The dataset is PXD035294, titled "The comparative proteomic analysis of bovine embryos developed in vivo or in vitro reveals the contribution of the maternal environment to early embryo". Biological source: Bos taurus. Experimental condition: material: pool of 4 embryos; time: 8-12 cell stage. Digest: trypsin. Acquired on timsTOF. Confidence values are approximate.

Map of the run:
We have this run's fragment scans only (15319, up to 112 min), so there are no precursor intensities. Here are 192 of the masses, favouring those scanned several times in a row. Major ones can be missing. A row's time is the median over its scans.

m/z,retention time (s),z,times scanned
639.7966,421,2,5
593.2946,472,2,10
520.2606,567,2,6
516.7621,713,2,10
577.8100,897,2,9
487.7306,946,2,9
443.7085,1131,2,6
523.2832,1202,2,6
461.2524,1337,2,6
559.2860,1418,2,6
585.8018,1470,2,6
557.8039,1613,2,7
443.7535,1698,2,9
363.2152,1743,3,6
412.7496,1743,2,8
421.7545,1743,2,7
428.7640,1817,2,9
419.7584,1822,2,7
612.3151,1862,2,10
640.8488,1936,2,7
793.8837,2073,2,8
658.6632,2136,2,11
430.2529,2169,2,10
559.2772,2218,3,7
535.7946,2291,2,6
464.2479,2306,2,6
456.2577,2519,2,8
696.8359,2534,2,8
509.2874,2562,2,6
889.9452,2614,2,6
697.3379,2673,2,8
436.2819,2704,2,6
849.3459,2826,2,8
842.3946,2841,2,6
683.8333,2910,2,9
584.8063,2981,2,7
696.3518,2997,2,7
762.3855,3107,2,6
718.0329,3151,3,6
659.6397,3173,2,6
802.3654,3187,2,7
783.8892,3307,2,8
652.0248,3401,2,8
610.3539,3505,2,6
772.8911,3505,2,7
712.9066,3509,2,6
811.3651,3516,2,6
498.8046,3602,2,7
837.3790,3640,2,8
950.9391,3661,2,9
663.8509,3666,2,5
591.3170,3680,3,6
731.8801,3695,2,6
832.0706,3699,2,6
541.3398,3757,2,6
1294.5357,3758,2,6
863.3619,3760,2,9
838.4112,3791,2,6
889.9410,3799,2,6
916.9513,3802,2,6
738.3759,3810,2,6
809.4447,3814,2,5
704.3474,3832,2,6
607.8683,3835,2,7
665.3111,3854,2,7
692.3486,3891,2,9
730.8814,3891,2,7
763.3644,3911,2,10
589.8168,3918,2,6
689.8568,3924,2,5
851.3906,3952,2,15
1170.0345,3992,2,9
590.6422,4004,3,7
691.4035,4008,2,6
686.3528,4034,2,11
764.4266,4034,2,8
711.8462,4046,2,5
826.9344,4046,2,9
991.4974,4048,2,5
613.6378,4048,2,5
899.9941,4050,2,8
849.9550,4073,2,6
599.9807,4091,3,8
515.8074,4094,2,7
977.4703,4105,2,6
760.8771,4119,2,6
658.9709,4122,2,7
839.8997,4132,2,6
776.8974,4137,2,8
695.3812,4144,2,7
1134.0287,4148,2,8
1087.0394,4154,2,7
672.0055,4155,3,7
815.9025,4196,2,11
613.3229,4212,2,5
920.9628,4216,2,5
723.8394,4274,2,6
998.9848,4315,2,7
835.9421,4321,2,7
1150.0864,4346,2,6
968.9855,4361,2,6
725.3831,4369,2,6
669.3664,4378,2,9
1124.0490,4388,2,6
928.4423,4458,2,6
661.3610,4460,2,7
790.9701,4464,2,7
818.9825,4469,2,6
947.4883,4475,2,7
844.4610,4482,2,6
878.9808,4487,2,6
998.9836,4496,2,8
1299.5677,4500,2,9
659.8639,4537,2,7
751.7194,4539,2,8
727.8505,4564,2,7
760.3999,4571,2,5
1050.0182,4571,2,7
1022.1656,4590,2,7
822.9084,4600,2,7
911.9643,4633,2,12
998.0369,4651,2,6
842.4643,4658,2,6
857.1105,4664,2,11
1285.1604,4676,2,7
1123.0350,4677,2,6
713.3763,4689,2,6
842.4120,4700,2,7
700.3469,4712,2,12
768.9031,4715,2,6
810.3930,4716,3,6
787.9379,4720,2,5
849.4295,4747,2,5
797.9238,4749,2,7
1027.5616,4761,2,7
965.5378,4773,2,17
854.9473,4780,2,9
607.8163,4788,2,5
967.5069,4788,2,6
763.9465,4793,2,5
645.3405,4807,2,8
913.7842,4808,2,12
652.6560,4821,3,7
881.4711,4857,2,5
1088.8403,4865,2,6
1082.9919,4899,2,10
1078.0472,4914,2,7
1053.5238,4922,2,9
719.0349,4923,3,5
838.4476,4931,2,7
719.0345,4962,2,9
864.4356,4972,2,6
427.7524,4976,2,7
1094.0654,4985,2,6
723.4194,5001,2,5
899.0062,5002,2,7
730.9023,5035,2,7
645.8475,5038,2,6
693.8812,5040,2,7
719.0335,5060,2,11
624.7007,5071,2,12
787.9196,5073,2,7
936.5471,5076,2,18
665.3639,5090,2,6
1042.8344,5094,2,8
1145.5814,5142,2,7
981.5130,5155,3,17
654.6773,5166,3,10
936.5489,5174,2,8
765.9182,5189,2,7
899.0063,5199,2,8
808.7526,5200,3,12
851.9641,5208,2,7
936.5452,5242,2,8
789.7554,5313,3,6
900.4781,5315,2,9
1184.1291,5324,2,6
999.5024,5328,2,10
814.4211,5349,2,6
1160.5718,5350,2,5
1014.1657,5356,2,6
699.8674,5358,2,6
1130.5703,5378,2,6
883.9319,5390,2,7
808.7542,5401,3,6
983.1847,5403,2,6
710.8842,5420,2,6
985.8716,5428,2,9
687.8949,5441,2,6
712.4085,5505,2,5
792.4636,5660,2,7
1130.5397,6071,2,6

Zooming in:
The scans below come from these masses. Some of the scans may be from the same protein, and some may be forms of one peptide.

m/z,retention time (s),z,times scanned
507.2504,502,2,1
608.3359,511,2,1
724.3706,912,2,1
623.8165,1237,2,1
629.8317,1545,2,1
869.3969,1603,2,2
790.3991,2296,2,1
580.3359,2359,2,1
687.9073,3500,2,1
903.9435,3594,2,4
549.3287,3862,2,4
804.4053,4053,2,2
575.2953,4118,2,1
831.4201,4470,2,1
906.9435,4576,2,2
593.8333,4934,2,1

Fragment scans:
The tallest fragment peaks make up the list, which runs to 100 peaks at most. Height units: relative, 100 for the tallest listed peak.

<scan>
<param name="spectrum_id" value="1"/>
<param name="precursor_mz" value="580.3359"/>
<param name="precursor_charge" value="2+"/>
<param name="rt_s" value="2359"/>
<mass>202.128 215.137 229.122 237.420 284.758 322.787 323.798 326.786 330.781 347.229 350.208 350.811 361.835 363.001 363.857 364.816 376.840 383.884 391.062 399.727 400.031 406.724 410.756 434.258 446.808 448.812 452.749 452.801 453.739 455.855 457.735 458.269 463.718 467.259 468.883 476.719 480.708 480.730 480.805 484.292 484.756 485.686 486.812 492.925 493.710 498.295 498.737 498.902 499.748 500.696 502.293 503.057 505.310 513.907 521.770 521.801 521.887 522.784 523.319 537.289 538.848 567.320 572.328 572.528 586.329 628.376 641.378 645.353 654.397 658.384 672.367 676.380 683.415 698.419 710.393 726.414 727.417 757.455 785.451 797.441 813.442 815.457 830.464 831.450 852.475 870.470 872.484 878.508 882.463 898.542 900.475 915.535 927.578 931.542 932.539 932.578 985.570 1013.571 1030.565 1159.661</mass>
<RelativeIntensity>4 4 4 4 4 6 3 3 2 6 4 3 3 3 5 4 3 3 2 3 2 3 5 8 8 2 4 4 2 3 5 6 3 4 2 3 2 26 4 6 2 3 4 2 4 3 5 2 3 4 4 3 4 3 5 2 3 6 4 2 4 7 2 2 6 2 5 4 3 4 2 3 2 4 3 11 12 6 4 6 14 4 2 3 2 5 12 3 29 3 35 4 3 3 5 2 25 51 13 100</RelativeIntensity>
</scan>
Peak labels: 347.229 = y3, 434.258 = y4, 676.380 = y6, 931.542 = y8, 229.122 = b2, 484.292 = b4, 726.414 = b6, 813.442 = b7, 900.475 = b8, 1013.571 = b9, 658.384 = y6-H2O, 815.457 = y7-NH3, 467.259 = b4-NH3, 882.463 = b8-H2O, 698.419 = a6, 785.451 = a7, 872.484 = a8, 985.570 = a9, 1159.661 = precursor
Hits:
1. DIVRLESSIK - 99%
From: Syntaxin-3 (STX3, A0AAA9TUV7)

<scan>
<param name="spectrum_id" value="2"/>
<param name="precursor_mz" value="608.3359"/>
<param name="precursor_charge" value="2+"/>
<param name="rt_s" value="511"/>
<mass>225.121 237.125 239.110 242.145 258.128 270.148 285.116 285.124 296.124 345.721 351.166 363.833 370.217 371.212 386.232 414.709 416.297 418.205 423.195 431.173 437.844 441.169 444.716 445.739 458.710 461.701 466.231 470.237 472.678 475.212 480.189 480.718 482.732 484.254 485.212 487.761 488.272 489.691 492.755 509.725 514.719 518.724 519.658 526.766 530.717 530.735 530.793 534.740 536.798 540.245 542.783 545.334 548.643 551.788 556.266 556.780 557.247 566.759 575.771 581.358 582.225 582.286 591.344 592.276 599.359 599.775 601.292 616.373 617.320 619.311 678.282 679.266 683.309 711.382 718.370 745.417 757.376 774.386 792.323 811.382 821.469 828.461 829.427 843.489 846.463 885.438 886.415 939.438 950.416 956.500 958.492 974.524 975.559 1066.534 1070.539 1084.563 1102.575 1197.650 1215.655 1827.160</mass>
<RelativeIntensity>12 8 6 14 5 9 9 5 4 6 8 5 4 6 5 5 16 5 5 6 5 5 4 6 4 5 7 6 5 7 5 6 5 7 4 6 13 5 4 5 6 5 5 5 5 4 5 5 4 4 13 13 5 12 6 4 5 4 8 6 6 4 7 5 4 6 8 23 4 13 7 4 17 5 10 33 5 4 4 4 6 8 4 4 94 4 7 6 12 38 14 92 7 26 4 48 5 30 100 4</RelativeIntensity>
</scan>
Peak labels: 416.297 = y3, 545.334 = y4, 616.373 = y5, 745.417 = y6, 846.463 = y7, 974.524 = y8, 487.761 = y8 2+, 1102.575 = y9, 551.788 = y9 2+, 242.145 = b2, 599.359 = y5-NH3, 828.461 = y7-H2O, 829.427 = y7-NH3, 956.500 = y8-H2O, 1084.563 = y9-H2O, 542.783 = y9-H2O 2+, 225.121 = b2-NH3, 582.286 = b5-H2O, 526.766 = b9-NH3 2+, 1215.655 = precursor, 431.173 = internal TEAE
Hits:
1. LQQTEAELRK - 99%
From: Valine--tRNA ligase (VARS1, E1BLV6)

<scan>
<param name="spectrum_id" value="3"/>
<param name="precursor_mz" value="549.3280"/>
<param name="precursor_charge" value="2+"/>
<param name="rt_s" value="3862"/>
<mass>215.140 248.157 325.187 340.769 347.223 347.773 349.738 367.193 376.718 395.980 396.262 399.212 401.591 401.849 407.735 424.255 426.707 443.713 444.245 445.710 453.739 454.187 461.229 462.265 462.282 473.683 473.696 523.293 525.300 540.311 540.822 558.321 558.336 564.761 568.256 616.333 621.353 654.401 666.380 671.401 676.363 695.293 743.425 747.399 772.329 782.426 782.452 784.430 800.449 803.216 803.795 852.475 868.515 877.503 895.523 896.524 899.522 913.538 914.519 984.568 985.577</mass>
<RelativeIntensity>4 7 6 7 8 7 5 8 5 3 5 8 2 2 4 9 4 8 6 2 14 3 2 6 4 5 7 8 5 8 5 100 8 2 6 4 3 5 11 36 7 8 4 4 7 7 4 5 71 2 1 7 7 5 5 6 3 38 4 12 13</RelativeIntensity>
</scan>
Peak labels: 248.157 = y2, 347.223 = y3, 558.321 = y5, 671.401 = y6, 800.449 = y7, 913.538 = y8, 984.568 = y9, 444.245 = y4-NH3, 540.311 = y5-H2O, 782.452 = y7-H2O, 895.523 = y8-H2O, 896.524 = y8-NH3, 540.822 = precursor-NH3 2+, 325.187 = internal LPN, 424.255 = internal LPNV, 985.577 = y9 M+1
Hits:
1. LALELPNVTK - 99%
From: Regulator of microtubule dynamics protein 3 (RMDN3, Q1JQC5)

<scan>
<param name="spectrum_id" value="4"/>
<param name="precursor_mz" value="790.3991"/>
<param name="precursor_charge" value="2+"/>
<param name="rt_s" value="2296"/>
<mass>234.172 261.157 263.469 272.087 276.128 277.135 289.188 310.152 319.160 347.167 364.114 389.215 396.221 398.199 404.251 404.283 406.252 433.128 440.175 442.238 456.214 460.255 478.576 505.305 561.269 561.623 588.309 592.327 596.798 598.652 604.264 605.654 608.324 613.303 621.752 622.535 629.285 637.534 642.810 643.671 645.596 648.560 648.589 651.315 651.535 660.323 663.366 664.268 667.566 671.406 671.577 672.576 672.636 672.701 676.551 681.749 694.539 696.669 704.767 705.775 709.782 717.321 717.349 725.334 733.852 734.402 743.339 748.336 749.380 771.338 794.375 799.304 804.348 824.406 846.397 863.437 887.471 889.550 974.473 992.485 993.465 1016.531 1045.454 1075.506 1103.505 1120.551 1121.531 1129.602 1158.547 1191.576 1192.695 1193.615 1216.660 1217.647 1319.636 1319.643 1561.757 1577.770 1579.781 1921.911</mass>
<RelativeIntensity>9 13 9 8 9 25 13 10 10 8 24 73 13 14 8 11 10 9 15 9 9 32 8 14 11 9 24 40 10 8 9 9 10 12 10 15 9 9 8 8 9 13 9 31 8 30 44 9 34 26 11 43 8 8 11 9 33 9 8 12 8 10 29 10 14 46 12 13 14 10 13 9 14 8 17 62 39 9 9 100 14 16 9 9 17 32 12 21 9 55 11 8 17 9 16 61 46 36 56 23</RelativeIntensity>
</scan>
Peak labels: 404.251 = y4, 505.305 = y5, 592.327 = y6, 663.366 = y7, 734.402 = y8, 863.437 = y9, 992.485 = y10, 1120.551 = y11, 1191.576 = y12, 1319.643 = y13, 660.323 = y13 2+, 733.852 = y14 2+, 261.157 = b2, 389.215 = b3, 460.255 = b4, 588.309 = b5, 717.349 = b6, 846.397 = b7, 1075.506 = b10, 974.473 = y10-H2O, 1103.505 = y11-NH3, 651.315 = y13-H2O 2+, 725.334 = y14-NH3 2+, 442.238 = b4-H2O, 1158.547 = b11-H2O, 1579.781 = precursor, 347.167 = internal FQA
Hits:
1. IFQAQEEAASTGISK - 99%
From: Growth differentiation factor 3 (GDF3, F1MH37)
Another precursor seems to contribute: M(+15.99)SESLETDPAITAAK/2 at m/z 790.38, with 289.188 = y3, 364.114 = b3, 671.406 = y7, 1129.602 = y11

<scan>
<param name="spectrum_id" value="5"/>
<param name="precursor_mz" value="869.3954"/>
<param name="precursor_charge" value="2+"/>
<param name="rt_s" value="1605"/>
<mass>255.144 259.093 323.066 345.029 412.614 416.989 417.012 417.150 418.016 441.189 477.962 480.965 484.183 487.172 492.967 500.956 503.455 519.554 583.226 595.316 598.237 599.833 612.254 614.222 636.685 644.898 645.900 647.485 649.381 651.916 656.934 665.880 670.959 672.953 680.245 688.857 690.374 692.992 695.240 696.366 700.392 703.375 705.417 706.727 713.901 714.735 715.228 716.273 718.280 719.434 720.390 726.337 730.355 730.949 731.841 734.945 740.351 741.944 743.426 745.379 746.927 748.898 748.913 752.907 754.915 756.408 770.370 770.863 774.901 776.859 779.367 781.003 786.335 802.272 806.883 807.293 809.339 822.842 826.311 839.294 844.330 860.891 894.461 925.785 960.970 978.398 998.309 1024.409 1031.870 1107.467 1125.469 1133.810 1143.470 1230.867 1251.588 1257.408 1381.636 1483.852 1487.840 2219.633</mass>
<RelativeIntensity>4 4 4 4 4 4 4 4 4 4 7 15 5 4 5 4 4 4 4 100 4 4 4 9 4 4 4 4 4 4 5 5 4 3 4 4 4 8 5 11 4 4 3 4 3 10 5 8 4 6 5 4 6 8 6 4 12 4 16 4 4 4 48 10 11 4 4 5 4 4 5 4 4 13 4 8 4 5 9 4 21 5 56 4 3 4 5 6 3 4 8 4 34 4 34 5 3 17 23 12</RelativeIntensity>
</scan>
Peak labels: 595.316 = y5, 696.366 = y6, 894.461 = y8, 1251.588 = y12, 740.351 = y14 2+, 259.093 = b2, 716.273 = b7, 844.330 = b8, 1143.470 = b11, 255.144 = y2-NH3, 731.841 = y14-NH3 2+, 583.226 = b6-H2O, 826.311 = b8-H2O, 1024.409 = b10-H2O, 1125.469 = b11-H2O, 860.891 = precursor-NH3 2+
Hits:
1. EEVEGGDQPTTPPEPR - 90%
From: DNA ligase (LIG1, A0A3S5ZPU0)

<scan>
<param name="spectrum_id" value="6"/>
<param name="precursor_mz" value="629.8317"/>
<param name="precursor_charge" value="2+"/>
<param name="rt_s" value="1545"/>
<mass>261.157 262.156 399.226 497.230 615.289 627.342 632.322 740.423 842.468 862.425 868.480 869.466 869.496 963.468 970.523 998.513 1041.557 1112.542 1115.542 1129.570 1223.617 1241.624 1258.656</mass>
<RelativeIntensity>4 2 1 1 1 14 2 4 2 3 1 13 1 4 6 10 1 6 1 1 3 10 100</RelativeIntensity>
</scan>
Peak labels: 261.157 = y2, 632.322 = y5, 399.226 = b3, 627.342 = b5, 740.423 = b6, 869.466 = b7, 998.513 = b8, 1112.542 = b9, 615.289 = y5-NH3, 1258.656 = precursor
Hits:
1. LRELDLEENK - 99%
From: Leucine-rich repeat protein SHOC-2 (SHOC2, A6QLV3)

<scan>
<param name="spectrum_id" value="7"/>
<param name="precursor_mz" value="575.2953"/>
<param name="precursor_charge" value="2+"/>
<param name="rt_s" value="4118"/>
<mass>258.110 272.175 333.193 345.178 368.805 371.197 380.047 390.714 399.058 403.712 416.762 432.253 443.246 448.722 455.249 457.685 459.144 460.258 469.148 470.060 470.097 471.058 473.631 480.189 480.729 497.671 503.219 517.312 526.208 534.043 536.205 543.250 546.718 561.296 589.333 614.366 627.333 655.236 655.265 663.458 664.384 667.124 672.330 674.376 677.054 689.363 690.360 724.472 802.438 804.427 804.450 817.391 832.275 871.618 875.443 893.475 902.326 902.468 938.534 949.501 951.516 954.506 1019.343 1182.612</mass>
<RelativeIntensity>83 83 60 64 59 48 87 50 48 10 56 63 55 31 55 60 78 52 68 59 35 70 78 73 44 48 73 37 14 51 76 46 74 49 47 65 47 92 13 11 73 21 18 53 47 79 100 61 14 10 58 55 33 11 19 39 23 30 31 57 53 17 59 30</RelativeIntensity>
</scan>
Peak labels: 333.193 = y2, 432.253 = y3, 561.296 = y4, 689.363 = y5, 345.178 = y5 2+, 802.438 = y6, 949.501 = y7, 817.391 = b7, 672.330 = y5-NH3
Hits:
1. EAFLQEVWK - 90%
From: Valine--tRNA ligase (VARS1, E1BLV6)

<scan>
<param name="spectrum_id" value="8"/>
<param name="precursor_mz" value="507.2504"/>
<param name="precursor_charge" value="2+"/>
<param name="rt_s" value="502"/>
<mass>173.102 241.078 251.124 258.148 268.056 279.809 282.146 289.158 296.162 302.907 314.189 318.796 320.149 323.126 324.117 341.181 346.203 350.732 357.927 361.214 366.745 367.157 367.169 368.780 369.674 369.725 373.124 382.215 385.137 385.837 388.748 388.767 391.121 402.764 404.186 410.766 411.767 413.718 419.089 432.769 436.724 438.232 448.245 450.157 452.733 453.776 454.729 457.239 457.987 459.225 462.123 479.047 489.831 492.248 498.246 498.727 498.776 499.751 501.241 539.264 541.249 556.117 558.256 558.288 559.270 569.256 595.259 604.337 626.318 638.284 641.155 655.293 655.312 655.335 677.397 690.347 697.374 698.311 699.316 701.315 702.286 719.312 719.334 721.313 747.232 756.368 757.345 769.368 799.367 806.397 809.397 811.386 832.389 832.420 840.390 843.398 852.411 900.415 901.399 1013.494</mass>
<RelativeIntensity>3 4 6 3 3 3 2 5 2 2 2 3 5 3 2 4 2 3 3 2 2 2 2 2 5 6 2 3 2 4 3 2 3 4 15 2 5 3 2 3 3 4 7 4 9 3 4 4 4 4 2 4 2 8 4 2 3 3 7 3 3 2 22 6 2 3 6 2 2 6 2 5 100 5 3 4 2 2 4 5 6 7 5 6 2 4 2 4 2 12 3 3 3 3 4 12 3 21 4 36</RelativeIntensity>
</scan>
Peak labels: 289.158 = y2, 404.186 = y3, 501.241 = y4, 558.256 = y5, 655.312 = y6, 756.368 = y7, 843.398 = y8, 900.415 = y9, 258.148 = b3, 638.284 = y6-NH3, 369.674 = y7-H2O 2+, 341.181 = b4-H2O, 438.232 = b5-H2O, 498.246 = precursor-H2O 2+, 1013.494 = precursor
Hits:
1. LGSTPGPDNR - 99%
From: EZH inhibitory protein (EZHIP, A0A3Q1LG88)

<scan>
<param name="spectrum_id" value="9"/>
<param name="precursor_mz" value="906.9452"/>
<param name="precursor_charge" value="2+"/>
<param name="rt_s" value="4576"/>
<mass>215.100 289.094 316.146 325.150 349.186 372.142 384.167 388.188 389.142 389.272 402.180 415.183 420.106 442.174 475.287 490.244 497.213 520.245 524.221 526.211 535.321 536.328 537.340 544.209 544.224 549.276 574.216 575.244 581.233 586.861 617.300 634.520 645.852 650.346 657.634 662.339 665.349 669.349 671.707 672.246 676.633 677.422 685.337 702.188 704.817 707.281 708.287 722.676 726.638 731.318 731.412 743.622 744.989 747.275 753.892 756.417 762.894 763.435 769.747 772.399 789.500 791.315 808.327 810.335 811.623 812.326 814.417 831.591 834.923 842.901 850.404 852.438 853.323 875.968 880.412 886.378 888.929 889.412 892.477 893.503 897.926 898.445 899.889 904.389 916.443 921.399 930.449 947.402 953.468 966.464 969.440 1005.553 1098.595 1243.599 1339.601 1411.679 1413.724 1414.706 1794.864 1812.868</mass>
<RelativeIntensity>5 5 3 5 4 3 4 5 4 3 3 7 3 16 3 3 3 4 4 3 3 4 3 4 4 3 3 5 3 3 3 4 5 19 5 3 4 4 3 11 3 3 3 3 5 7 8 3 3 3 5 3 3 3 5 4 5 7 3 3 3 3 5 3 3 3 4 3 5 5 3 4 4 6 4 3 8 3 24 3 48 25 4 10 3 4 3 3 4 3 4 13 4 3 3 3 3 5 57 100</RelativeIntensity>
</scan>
Peak labels: 535.321 = y4, 650.346 = y5, 763.435 = y6, 892.477 = y7, 1005.553 = y8, 1411.679 = y12, 762.894 = y13 2+, 842.901 = y14 2+, 289.094 = b2, 402.180 = b3, 707.281 = b6, 808.327 = b7, 921.399 = b8, 753.892 = y13-H2O 2+, 384.167 = b3-H2O, 442.174 = b4-NH3, 791.315 = b7-NH3, 904.389 = b8-NH3, 897.926 = precursor-H2O 2+, 1812.868 = precursor
Hits:
1. QC(+57.02)IGTM(+15.99)TIEIDFLQK - 99%
From: Vesicle-fusing ATPase (NSF, A0A3Q1LSE5)

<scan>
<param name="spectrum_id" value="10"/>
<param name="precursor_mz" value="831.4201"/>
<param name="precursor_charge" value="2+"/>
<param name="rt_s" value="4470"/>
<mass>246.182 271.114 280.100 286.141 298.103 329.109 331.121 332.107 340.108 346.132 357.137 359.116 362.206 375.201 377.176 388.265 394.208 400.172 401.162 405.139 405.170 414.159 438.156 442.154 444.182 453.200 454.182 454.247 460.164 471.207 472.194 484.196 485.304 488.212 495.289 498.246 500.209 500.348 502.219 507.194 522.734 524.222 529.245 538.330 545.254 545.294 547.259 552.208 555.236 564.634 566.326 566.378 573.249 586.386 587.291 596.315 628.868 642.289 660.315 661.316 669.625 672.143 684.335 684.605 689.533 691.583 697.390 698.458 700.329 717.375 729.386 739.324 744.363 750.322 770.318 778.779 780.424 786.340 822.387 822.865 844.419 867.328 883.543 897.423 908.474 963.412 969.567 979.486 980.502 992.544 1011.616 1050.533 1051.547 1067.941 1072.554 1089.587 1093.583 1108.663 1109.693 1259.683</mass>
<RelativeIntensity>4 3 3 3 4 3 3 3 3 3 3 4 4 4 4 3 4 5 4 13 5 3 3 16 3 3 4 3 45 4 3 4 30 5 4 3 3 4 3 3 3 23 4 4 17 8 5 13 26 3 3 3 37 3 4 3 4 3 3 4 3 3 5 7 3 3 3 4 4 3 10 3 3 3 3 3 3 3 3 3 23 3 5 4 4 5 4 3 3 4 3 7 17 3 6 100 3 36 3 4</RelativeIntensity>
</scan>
Peak labels: 246.182 = y2, 992.544 = y8, 1089.587 = y9, 545.294 = y9 2+, 1259.683 = y11, 332.107 = b3, 460.164 = b5, 573.249 = b6, 897.423 = b9, 1072.554 = y9-NH3, 442.154 = b5-H2O, 555.236 = b6-H2O, 545.254 = a6, 566.326 = internal PNLQL, 729.386 = internal PNLQLY
Hits:
1. DDTAGIPNLQLYDVK - 99%
From: Eukaryotic translation initiation factor 2A (EIF2A, A0AAA9SB04)

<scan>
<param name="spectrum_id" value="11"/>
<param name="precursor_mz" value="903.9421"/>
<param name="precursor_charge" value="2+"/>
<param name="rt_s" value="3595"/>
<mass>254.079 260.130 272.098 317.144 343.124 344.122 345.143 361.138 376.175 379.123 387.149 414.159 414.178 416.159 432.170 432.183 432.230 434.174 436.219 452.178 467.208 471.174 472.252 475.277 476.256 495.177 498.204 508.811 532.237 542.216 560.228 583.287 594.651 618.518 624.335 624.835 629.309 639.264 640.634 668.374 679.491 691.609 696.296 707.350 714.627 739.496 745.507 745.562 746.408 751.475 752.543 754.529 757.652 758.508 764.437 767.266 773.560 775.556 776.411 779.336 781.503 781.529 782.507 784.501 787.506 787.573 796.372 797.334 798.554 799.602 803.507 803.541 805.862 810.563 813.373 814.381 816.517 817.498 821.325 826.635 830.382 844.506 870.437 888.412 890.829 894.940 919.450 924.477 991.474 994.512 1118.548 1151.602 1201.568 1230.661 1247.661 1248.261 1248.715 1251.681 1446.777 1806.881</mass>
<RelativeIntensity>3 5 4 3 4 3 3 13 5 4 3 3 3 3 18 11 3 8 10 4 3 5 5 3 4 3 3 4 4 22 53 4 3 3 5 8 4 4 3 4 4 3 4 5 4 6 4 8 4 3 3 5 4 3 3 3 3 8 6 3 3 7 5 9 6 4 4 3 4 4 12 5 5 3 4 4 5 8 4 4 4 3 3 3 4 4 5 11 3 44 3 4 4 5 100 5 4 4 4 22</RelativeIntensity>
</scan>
Peak labels: 776.411 = y7, 994.512 = y9, 1247.661 = y12, 624.335 = y12 2+, 1446.777 = y14, 361.138 = b4, 432.170 = b5, 560.228 = b6, 813.373 = b9, 1230.661 = y12-NH3, 343.124 = b4-H2O, 414.159 = b5-H2O, 542.216 = b6-H2O, 639.264 = b7-H2O, 696.296 = b8-H2O, 532.237 = a6, 894.940 = precursor-H2O 2+, 1806.881 = precursor, 317.144 = internal SSAA, 472.252 = internal PGVAF, 624.835 = y12 2+ M+1, 814.381 = b9 M+1
Hits:
1. DSSAAQPGVAFSVDNTIK - 90%
From: Leucine-rich repeat protein SHOC-2 (SHOC2, A6QLV3)

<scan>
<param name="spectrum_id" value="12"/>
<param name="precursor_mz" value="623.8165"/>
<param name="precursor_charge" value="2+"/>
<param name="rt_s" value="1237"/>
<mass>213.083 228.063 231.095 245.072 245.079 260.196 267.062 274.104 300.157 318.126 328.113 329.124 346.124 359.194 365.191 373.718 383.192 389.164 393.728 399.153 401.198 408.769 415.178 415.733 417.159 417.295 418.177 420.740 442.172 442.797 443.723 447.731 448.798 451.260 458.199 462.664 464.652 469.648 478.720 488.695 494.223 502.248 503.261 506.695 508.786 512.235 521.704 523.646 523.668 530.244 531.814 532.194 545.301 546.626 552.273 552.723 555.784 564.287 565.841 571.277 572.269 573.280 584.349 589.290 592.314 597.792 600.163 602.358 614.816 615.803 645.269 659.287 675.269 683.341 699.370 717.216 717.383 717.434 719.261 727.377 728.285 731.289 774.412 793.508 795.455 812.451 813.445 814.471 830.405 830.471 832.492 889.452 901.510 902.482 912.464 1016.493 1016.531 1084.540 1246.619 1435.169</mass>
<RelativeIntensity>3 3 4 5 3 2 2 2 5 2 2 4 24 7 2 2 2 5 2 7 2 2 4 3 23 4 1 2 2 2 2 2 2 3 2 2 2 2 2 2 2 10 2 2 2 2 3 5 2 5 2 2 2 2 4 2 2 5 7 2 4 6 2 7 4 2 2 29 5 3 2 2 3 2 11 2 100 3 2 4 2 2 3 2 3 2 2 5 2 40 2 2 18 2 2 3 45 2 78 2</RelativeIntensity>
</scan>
Peak labels: 260.196 = y2, 602.358 = y5, 717.383 = y6, 359.194 = y6 2+, 830.471 = y7, 415.733 = y7 2+, 901.510 = y8, 451.260 = y8 2+, 1016.531 = y9, 573.280 = y10 2+, 231.095 = b2, 346.124 = b3, 417.159 = b4, 530.244 = b5, 645.269 = b6, 494.223 = b9 2+, 584.349 = y5-H2O, 699.370 = y6-H2O, 812.451 = y7-H2O, 813.445 = y7-NH3, 564.287 = y10-H2O 2+, 213.083 = b2-H2O, 328.113 = b3-H2O, 399.153 = b4-H2O, 512.235 = b5-H2O, 318.126 = a3, 389.164 = a4, 502.248 = a5, 614.816 = precursor-H2O 2+, 1246.619 = precursor, 415.178 = internal DAID, 458.199 = internal DGER
Hits:
1. TEDAIDGERLK - 99%
From: Complement C3 (C3, Q2UVX4)

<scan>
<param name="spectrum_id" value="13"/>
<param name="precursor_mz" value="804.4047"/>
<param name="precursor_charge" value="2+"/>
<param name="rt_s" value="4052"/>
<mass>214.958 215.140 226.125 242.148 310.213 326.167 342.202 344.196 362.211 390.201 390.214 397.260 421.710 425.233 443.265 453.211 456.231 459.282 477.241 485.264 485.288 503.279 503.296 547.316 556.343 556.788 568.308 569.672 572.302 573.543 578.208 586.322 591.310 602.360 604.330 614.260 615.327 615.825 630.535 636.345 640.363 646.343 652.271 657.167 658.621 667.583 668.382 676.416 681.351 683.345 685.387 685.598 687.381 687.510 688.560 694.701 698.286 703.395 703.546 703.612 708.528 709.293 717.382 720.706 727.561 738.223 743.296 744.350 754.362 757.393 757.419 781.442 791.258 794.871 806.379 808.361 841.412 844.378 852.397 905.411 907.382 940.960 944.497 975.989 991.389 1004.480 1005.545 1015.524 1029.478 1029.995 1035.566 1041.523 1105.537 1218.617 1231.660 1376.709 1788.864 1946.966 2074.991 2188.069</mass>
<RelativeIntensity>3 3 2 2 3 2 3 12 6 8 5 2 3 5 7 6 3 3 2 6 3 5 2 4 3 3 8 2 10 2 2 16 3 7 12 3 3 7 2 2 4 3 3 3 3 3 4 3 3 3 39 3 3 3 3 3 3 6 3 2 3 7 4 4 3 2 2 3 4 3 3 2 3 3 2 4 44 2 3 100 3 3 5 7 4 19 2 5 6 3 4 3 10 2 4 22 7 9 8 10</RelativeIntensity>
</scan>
Peak labels: 652.271 = y6, 709.293 = y7, 808.361 = y8, 905.411 = y9, 453.211 = y9 2+, 1004.480 = y10, 1105.537 = y11, 1218.617 = y12, 683.345 = y13 2+, 390.201 = b3, 503.279 = b4, 604.330 = b5, 703.395 = b6, 841.412 = y9-CH4SO, 586.322 = b5-H2O, 685.387 = b6-H2O, 215.140 = a2, 362.211 = a3
Hits:
1. EIFLTVPVGGGESM(+15.99)R - 99%
From: Borealin (CDCA8, A4IFM5)

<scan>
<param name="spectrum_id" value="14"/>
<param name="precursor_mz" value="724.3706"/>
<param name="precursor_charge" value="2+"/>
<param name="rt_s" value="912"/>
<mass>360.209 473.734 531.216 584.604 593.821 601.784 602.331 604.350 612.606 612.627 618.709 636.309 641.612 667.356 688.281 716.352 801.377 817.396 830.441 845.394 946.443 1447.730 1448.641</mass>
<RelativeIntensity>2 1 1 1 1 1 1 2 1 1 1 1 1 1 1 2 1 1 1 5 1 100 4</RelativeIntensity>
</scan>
Peak labels: 602.331 = y10 2+, 845.394 = b7, 946.443 = b8, 601.784 = b10 2+, 593.821 = y10-NH3 2+, 817.396 = a7, 1447.730 = precursor
Hits:
1. DEERTTITQQVK - 90%
From: Vesicle-fusing ATPase (NSF, A0A3Q1LSE5)

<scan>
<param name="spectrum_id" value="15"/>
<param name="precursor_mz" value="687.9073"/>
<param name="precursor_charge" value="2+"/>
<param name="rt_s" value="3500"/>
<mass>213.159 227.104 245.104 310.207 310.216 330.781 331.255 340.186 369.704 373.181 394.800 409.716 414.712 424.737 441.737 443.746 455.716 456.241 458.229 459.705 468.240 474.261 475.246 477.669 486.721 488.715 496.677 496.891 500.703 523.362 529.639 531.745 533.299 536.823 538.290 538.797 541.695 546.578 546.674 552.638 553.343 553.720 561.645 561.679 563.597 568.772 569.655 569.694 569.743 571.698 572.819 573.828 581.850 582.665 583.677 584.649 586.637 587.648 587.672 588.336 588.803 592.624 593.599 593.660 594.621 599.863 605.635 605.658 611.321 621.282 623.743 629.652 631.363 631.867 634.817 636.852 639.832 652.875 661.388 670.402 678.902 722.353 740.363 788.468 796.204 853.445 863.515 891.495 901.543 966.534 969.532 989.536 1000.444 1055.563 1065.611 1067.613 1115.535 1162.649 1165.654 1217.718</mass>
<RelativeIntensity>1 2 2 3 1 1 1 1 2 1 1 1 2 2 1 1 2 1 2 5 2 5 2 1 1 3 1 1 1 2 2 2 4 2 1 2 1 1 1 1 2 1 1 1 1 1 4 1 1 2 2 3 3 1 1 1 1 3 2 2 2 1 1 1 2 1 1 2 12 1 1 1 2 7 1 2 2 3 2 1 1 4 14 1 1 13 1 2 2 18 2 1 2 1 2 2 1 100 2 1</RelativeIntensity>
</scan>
Peak labels: 474.261 = y4, 611.321 = y5, 740.363 = y6, 853.445 = y7, 966.534 = y8, 1065.611 = y9, 533.299 = y9 2+, 1162.649 = y10, 631.363 = y11 2+, 213.159 = b2, 310.207 = b3, 901.543 = b8, 722.353 = y6-H2O, 572.819 = y10-H2O 2+, 678.902 = precursor-H2O 2+
Hits:
1. IVPVLLEHGLER - 99%
From: DNA ligase (LIG1, A0A3S5ZPU0)

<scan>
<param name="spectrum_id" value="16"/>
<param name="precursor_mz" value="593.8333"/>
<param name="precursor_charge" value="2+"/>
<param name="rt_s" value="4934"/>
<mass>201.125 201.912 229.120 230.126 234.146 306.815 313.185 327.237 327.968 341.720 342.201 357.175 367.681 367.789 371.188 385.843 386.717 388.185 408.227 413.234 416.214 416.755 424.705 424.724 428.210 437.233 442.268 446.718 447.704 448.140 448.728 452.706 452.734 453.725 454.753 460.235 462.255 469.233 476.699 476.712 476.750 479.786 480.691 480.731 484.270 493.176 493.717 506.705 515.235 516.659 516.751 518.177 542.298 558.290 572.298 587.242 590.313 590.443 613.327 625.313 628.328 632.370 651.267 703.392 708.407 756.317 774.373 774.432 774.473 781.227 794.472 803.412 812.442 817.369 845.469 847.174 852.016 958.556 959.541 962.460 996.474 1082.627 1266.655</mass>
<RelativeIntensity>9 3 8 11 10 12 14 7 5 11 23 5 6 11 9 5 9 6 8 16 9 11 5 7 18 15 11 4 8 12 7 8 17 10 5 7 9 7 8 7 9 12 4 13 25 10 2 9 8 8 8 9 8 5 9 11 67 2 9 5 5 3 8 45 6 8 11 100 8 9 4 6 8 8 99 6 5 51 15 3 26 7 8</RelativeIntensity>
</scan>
Peak labels: 234.146 = y2, 462.255 = y4, 590.313 = y6, 703.392 = y7, 774.432 = y8, 845.469 = y9, 958.556 = y10, 479.786 = y10 2+, 229.120 = b2, 342.201 = b3, 413.234 = b4, 484.270 = b5, 572.298 = y6-H2O, 201.125 = a2, 313.185 = internal AAIG, 357.175 = internal IGAD
Hits:
1. DILAAIGADLSK - 99%
From: Aldehyde dehydrogenase (ALDH3A2, A0A3Q1LV44)

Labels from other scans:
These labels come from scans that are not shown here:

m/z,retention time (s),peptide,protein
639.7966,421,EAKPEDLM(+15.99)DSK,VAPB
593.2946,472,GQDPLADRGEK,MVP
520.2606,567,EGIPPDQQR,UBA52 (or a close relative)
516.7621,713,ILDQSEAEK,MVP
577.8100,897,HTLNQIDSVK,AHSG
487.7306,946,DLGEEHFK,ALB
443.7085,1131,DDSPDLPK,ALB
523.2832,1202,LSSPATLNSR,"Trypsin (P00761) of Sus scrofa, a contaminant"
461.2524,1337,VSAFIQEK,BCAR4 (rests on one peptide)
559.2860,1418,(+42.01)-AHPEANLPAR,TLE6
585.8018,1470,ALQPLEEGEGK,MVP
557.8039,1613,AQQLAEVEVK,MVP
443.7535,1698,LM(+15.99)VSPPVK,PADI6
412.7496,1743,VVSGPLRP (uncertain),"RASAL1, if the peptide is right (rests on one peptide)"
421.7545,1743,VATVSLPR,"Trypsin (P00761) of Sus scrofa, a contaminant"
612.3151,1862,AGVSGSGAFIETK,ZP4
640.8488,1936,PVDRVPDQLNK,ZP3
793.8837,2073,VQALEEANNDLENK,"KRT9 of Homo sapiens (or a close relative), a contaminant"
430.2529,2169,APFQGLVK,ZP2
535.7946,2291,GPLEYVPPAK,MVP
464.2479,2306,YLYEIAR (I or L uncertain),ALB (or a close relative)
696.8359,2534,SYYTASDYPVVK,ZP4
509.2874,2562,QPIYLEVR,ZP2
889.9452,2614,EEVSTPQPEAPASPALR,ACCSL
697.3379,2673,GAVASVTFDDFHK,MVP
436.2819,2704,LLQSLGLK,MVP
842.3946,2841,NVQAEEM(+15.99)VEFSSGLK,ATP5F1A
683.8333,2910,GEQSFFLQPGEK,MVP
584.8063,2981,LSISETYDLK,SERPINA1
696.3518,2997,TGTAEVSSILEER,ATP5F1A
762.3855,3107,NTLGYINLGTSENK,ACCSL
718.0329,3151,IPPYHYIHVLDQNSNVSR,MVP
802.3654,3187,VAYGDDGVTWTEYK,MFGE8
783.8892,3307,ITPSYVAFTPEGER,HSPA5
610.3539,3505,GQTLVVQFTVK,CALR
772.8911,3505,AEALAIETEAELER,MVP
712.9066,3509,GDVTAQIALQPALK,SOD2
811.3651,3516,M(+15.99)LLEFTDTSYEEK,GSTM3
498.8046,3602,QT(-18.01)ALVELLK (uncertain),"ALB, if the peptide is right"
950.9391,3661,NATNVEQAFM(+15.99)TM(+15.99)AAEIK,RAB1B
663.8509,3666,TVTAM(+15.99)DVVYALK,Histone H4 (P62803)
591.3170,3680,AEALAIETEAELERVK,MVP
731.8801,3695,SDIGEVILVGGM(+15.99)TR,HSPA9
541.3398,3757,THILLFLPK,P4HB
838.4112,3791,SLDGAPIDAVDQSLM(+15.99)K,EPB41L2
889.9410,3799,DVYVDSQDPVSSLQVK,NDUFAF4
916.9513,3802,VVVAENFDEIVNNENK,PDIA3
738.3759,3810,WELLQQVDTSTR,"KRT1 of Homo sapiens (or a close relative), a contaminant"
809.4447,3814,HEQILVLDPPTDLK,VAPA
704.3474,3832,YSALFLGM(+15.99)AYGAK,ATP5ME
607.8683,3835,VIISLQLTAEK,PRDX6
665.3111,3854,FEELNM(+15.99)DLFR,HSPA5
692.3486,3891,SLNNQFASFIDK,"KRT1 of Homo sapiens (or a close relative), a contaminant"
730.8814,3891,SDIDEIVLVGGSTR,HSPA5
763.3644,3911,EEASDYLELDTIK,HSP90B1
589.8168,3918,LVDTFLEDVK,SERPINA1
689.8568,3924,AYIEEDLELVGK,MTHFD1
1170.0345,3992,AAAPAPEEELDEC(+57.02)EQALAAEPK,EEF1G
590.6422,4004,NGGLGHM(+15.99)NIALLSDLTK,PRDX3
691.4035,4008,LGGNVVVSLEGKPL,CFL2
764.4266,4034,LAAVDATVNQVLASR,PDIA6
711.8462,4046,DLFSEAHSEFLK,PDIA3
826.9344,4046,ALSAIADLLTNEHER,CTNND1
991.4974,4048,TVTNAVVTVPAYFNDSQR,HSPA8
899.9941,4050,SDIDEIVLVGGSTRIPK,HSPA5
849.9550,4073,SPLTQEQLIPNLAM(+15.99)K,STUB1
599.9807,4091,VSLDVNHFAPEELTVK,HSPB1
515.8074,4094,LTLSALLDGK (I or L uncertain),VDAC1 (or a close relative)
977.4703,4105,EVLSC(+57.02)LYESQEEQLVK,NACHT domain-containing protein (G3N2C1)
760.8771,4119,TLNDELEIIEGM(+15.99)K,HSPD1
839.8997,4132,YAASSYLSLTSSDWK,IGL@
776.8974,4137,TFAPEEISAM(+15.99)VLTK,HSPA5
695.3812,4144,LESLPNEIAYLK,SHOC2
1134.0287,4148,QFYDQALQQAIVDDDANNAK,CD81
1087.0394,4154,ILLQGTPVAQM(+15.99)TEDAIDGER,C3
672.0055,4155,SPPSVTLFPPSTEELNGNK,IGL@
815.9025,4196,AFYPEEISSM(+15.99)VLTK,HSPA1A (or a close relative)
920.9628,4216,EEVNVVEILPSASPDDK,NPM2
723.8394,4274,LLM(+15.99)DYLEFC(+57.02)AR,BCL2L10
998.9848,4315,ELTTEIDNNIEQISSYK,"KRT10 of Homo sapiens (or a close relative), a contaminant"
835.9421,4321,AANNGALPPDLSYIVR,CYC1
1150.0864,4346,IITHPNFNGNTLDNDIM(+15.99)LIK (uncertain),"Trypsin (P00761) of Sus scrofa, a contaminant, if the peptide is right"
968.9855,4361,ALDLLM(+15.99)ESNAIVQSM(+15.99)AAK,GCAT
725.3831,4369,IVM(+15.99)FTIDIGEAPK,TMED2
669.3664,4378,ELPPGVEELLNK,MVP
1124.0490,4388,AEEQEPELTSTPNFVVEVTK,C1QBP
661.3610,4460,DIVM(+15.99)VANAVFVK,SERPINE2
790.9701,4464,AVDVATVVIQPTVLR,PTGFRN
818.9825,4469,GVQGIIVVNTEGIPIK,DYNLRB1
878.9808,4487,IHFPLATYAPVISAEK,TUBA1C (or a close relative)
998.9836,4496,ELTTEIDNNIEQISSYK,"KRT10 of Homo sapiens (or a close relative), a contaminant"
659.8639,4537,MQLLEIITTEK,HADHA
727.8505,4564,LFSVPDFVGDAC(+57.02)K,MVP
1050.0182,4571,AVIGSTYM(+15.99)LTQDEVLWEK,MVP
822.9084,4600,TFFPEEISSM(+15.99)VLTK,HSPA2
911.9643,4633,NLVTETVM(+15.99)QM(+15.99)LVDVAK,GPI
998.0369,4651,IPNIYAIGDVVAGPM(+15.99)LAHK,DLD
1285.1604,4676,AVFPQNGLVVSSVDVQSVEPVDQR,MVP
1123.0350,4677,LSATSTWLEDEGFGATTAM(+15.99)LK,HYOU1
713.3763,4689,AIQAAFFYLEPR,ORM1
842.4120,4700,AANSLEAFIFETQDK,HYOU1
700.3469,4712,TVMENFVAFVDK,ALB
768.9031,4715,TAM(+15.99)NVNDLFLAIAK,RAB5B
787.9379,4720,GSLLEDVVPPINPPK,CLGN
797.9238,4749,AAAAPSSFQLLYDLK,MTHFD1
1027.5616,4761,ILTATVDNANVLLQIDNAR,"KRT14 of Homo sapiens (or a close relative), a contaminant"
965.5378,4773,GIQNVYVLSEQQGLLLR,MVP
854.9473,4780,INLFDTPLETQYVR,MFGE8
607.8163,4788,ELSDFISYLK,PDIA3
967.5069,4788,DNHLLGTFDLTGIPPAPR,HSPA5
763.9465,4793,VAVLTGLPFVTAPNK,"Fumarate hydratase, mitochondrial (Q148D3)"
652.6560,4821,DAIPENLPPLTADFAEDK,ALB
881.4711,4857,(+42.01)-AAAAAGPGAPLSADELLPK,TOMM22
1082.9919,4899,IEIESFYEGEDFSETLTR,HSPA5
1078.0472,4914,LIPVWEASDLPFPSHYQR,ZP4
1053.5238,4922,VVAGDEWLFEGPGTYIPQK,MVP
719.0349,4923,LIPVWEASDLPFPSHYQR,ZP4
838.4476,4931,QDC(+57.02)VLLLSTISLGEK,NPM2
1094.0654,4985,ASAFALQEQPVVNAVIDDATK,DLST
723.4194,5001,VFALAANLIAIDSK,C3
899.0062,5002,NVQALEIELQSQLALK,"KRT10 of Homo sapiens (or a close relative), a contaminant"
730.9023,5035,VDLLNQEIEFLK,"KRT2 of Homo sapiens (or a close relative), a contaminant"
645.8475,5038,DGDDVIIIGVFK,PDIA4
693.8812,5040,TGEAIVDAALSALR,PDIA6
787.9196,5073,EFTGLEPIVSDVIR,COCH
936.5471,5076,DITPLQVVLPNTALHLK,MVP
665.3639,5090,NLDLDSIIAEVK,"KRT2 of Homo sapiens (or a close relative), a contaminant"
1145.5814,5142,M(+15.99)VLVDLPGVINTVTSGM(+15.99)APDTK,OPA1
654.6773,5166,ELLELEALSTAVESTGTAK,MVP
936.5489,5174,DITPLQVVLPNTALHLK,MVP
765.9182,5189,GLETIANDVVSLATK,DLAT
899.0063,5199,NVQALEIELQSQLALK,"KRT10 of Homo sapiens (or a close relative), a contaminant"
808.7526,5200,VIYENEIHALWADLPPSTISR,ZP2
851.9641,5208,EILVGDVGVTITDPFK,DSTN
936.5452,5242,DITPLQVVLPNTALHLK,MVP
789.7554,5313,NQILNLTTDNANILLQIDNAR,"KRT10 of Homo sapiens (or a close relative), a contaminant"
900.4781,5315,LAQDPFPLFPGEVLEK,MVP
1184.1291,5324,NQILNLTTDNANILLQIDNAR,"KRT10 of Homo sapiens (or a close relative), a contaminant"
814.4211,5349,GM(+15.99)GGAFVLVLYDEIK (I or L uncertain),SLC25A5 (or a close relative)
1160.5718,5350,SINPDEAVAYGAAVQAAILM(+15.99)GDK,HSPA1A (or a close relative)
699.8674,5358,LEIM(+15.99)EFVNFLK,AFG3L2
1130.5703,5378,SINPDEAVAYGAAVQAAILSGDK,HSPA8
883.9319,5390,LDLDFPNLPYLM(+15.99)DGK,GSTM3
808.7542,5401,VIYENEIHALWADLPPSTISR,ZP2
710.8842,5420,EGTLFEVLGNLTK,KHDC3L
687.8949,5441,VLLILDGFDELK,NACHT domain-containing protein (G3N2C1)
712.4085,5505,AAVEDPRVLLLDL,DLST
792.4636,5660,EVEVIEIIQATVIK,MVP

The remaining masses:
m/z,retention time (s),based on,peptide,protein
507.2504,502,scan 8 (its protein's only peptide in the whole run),LGSTPGPDNR,EZHIP (rests on one peptide)
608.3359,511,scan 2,LQQTEAELRK,VARS1
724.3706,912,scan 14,DEERTTITQQVK,NSF
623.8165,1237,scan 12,TEDAIDGERLK,C3
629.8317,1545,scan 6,LRELDLEENK,SHOC2
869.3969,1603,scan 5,EEVEGGDQPTTPPEPR,LIG1
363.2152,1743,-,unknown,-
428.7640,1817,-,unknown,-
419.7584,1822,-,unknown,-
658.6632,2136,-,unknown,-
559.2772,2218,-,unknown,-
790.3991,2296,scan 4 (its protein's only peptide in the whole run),IFQAQEEAASTGISK,GDF3 (rests on one peptide)
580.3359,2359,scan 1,DIVRLESSIK,STX3
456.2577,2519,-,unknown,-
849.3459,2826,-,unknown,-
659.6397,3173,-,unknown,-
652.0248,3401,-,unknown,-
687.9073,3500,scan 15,IVPVLLEHGLER,LIG1
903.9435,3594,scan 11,DSSAAQPGVAFSVDNTIK,SHOC2
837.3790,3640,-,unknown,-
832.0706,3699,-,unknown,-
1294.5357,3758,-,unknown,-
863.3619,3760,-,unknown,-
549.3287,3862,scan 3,LALELPNVTK,RMDN3
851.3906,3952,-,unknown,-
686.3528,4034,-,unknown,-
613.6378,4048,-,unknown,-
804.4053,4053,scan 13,EIFLTVPVGGGESM(+15.99)R,CDCA8
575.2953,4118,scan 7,EAFLQEVWK,VARS1
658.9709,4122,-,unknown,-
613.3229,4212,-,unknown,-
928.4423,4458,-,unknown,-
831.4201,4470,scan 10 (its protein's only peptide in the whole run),DDTAGIPNLQLYDVK,EIF2A (rests on one peptide)
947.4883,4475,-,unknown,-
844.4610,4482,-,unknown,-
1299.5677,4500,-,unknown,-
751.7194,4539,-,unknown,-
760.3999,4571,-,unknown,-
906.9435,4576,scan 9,QC(+57.02)IGTM(+15.99)TIEIDFLQK,NSF
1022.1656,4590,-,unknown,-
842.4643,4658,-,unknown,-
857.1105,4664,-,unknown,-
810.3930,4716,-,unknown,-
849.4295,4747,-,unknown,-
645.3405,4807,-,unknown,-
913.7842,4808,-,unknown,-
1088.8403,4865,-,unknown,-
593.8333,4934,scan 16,DILAAIGADLSK,ALDH3A2
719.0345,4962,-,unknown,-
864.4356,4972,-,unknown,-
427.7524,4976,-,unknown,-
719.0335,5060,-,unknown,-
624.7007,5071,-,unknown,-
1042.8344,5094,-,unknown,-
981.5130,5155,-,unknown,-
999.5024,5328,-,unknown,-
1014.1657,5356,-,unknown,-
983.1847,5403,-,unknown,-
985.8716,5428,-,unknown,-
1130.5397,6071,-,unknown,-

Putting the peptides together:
- Scans 2 and 7: 2 peptides of Valine--tRNA ligase (VARS1, E1BLV6). These scans cover residues 411-419 and 1244-1253 of its 1265 residues.
- Scans 5 and 15: 2 peptides of DNA ligase (LIG1, A0A3S5ZPU0). These scans cover residues 325-340 and 665-676 of its 1068 residues.
- Scans 6 and 11: 2 peptides of Leucine-rich repeat protein SHOC-2 (SHOC2, A6QLV3). These scans cover residues 56-73 and 450-459 of its 582 residues.
- Scans 9 and 14: 2 peptides of Vesicle-fusing ATPase (NSF, A0A3Q1LSE5). These scans cover residues 90-104 and 688-699 of its 771 residues.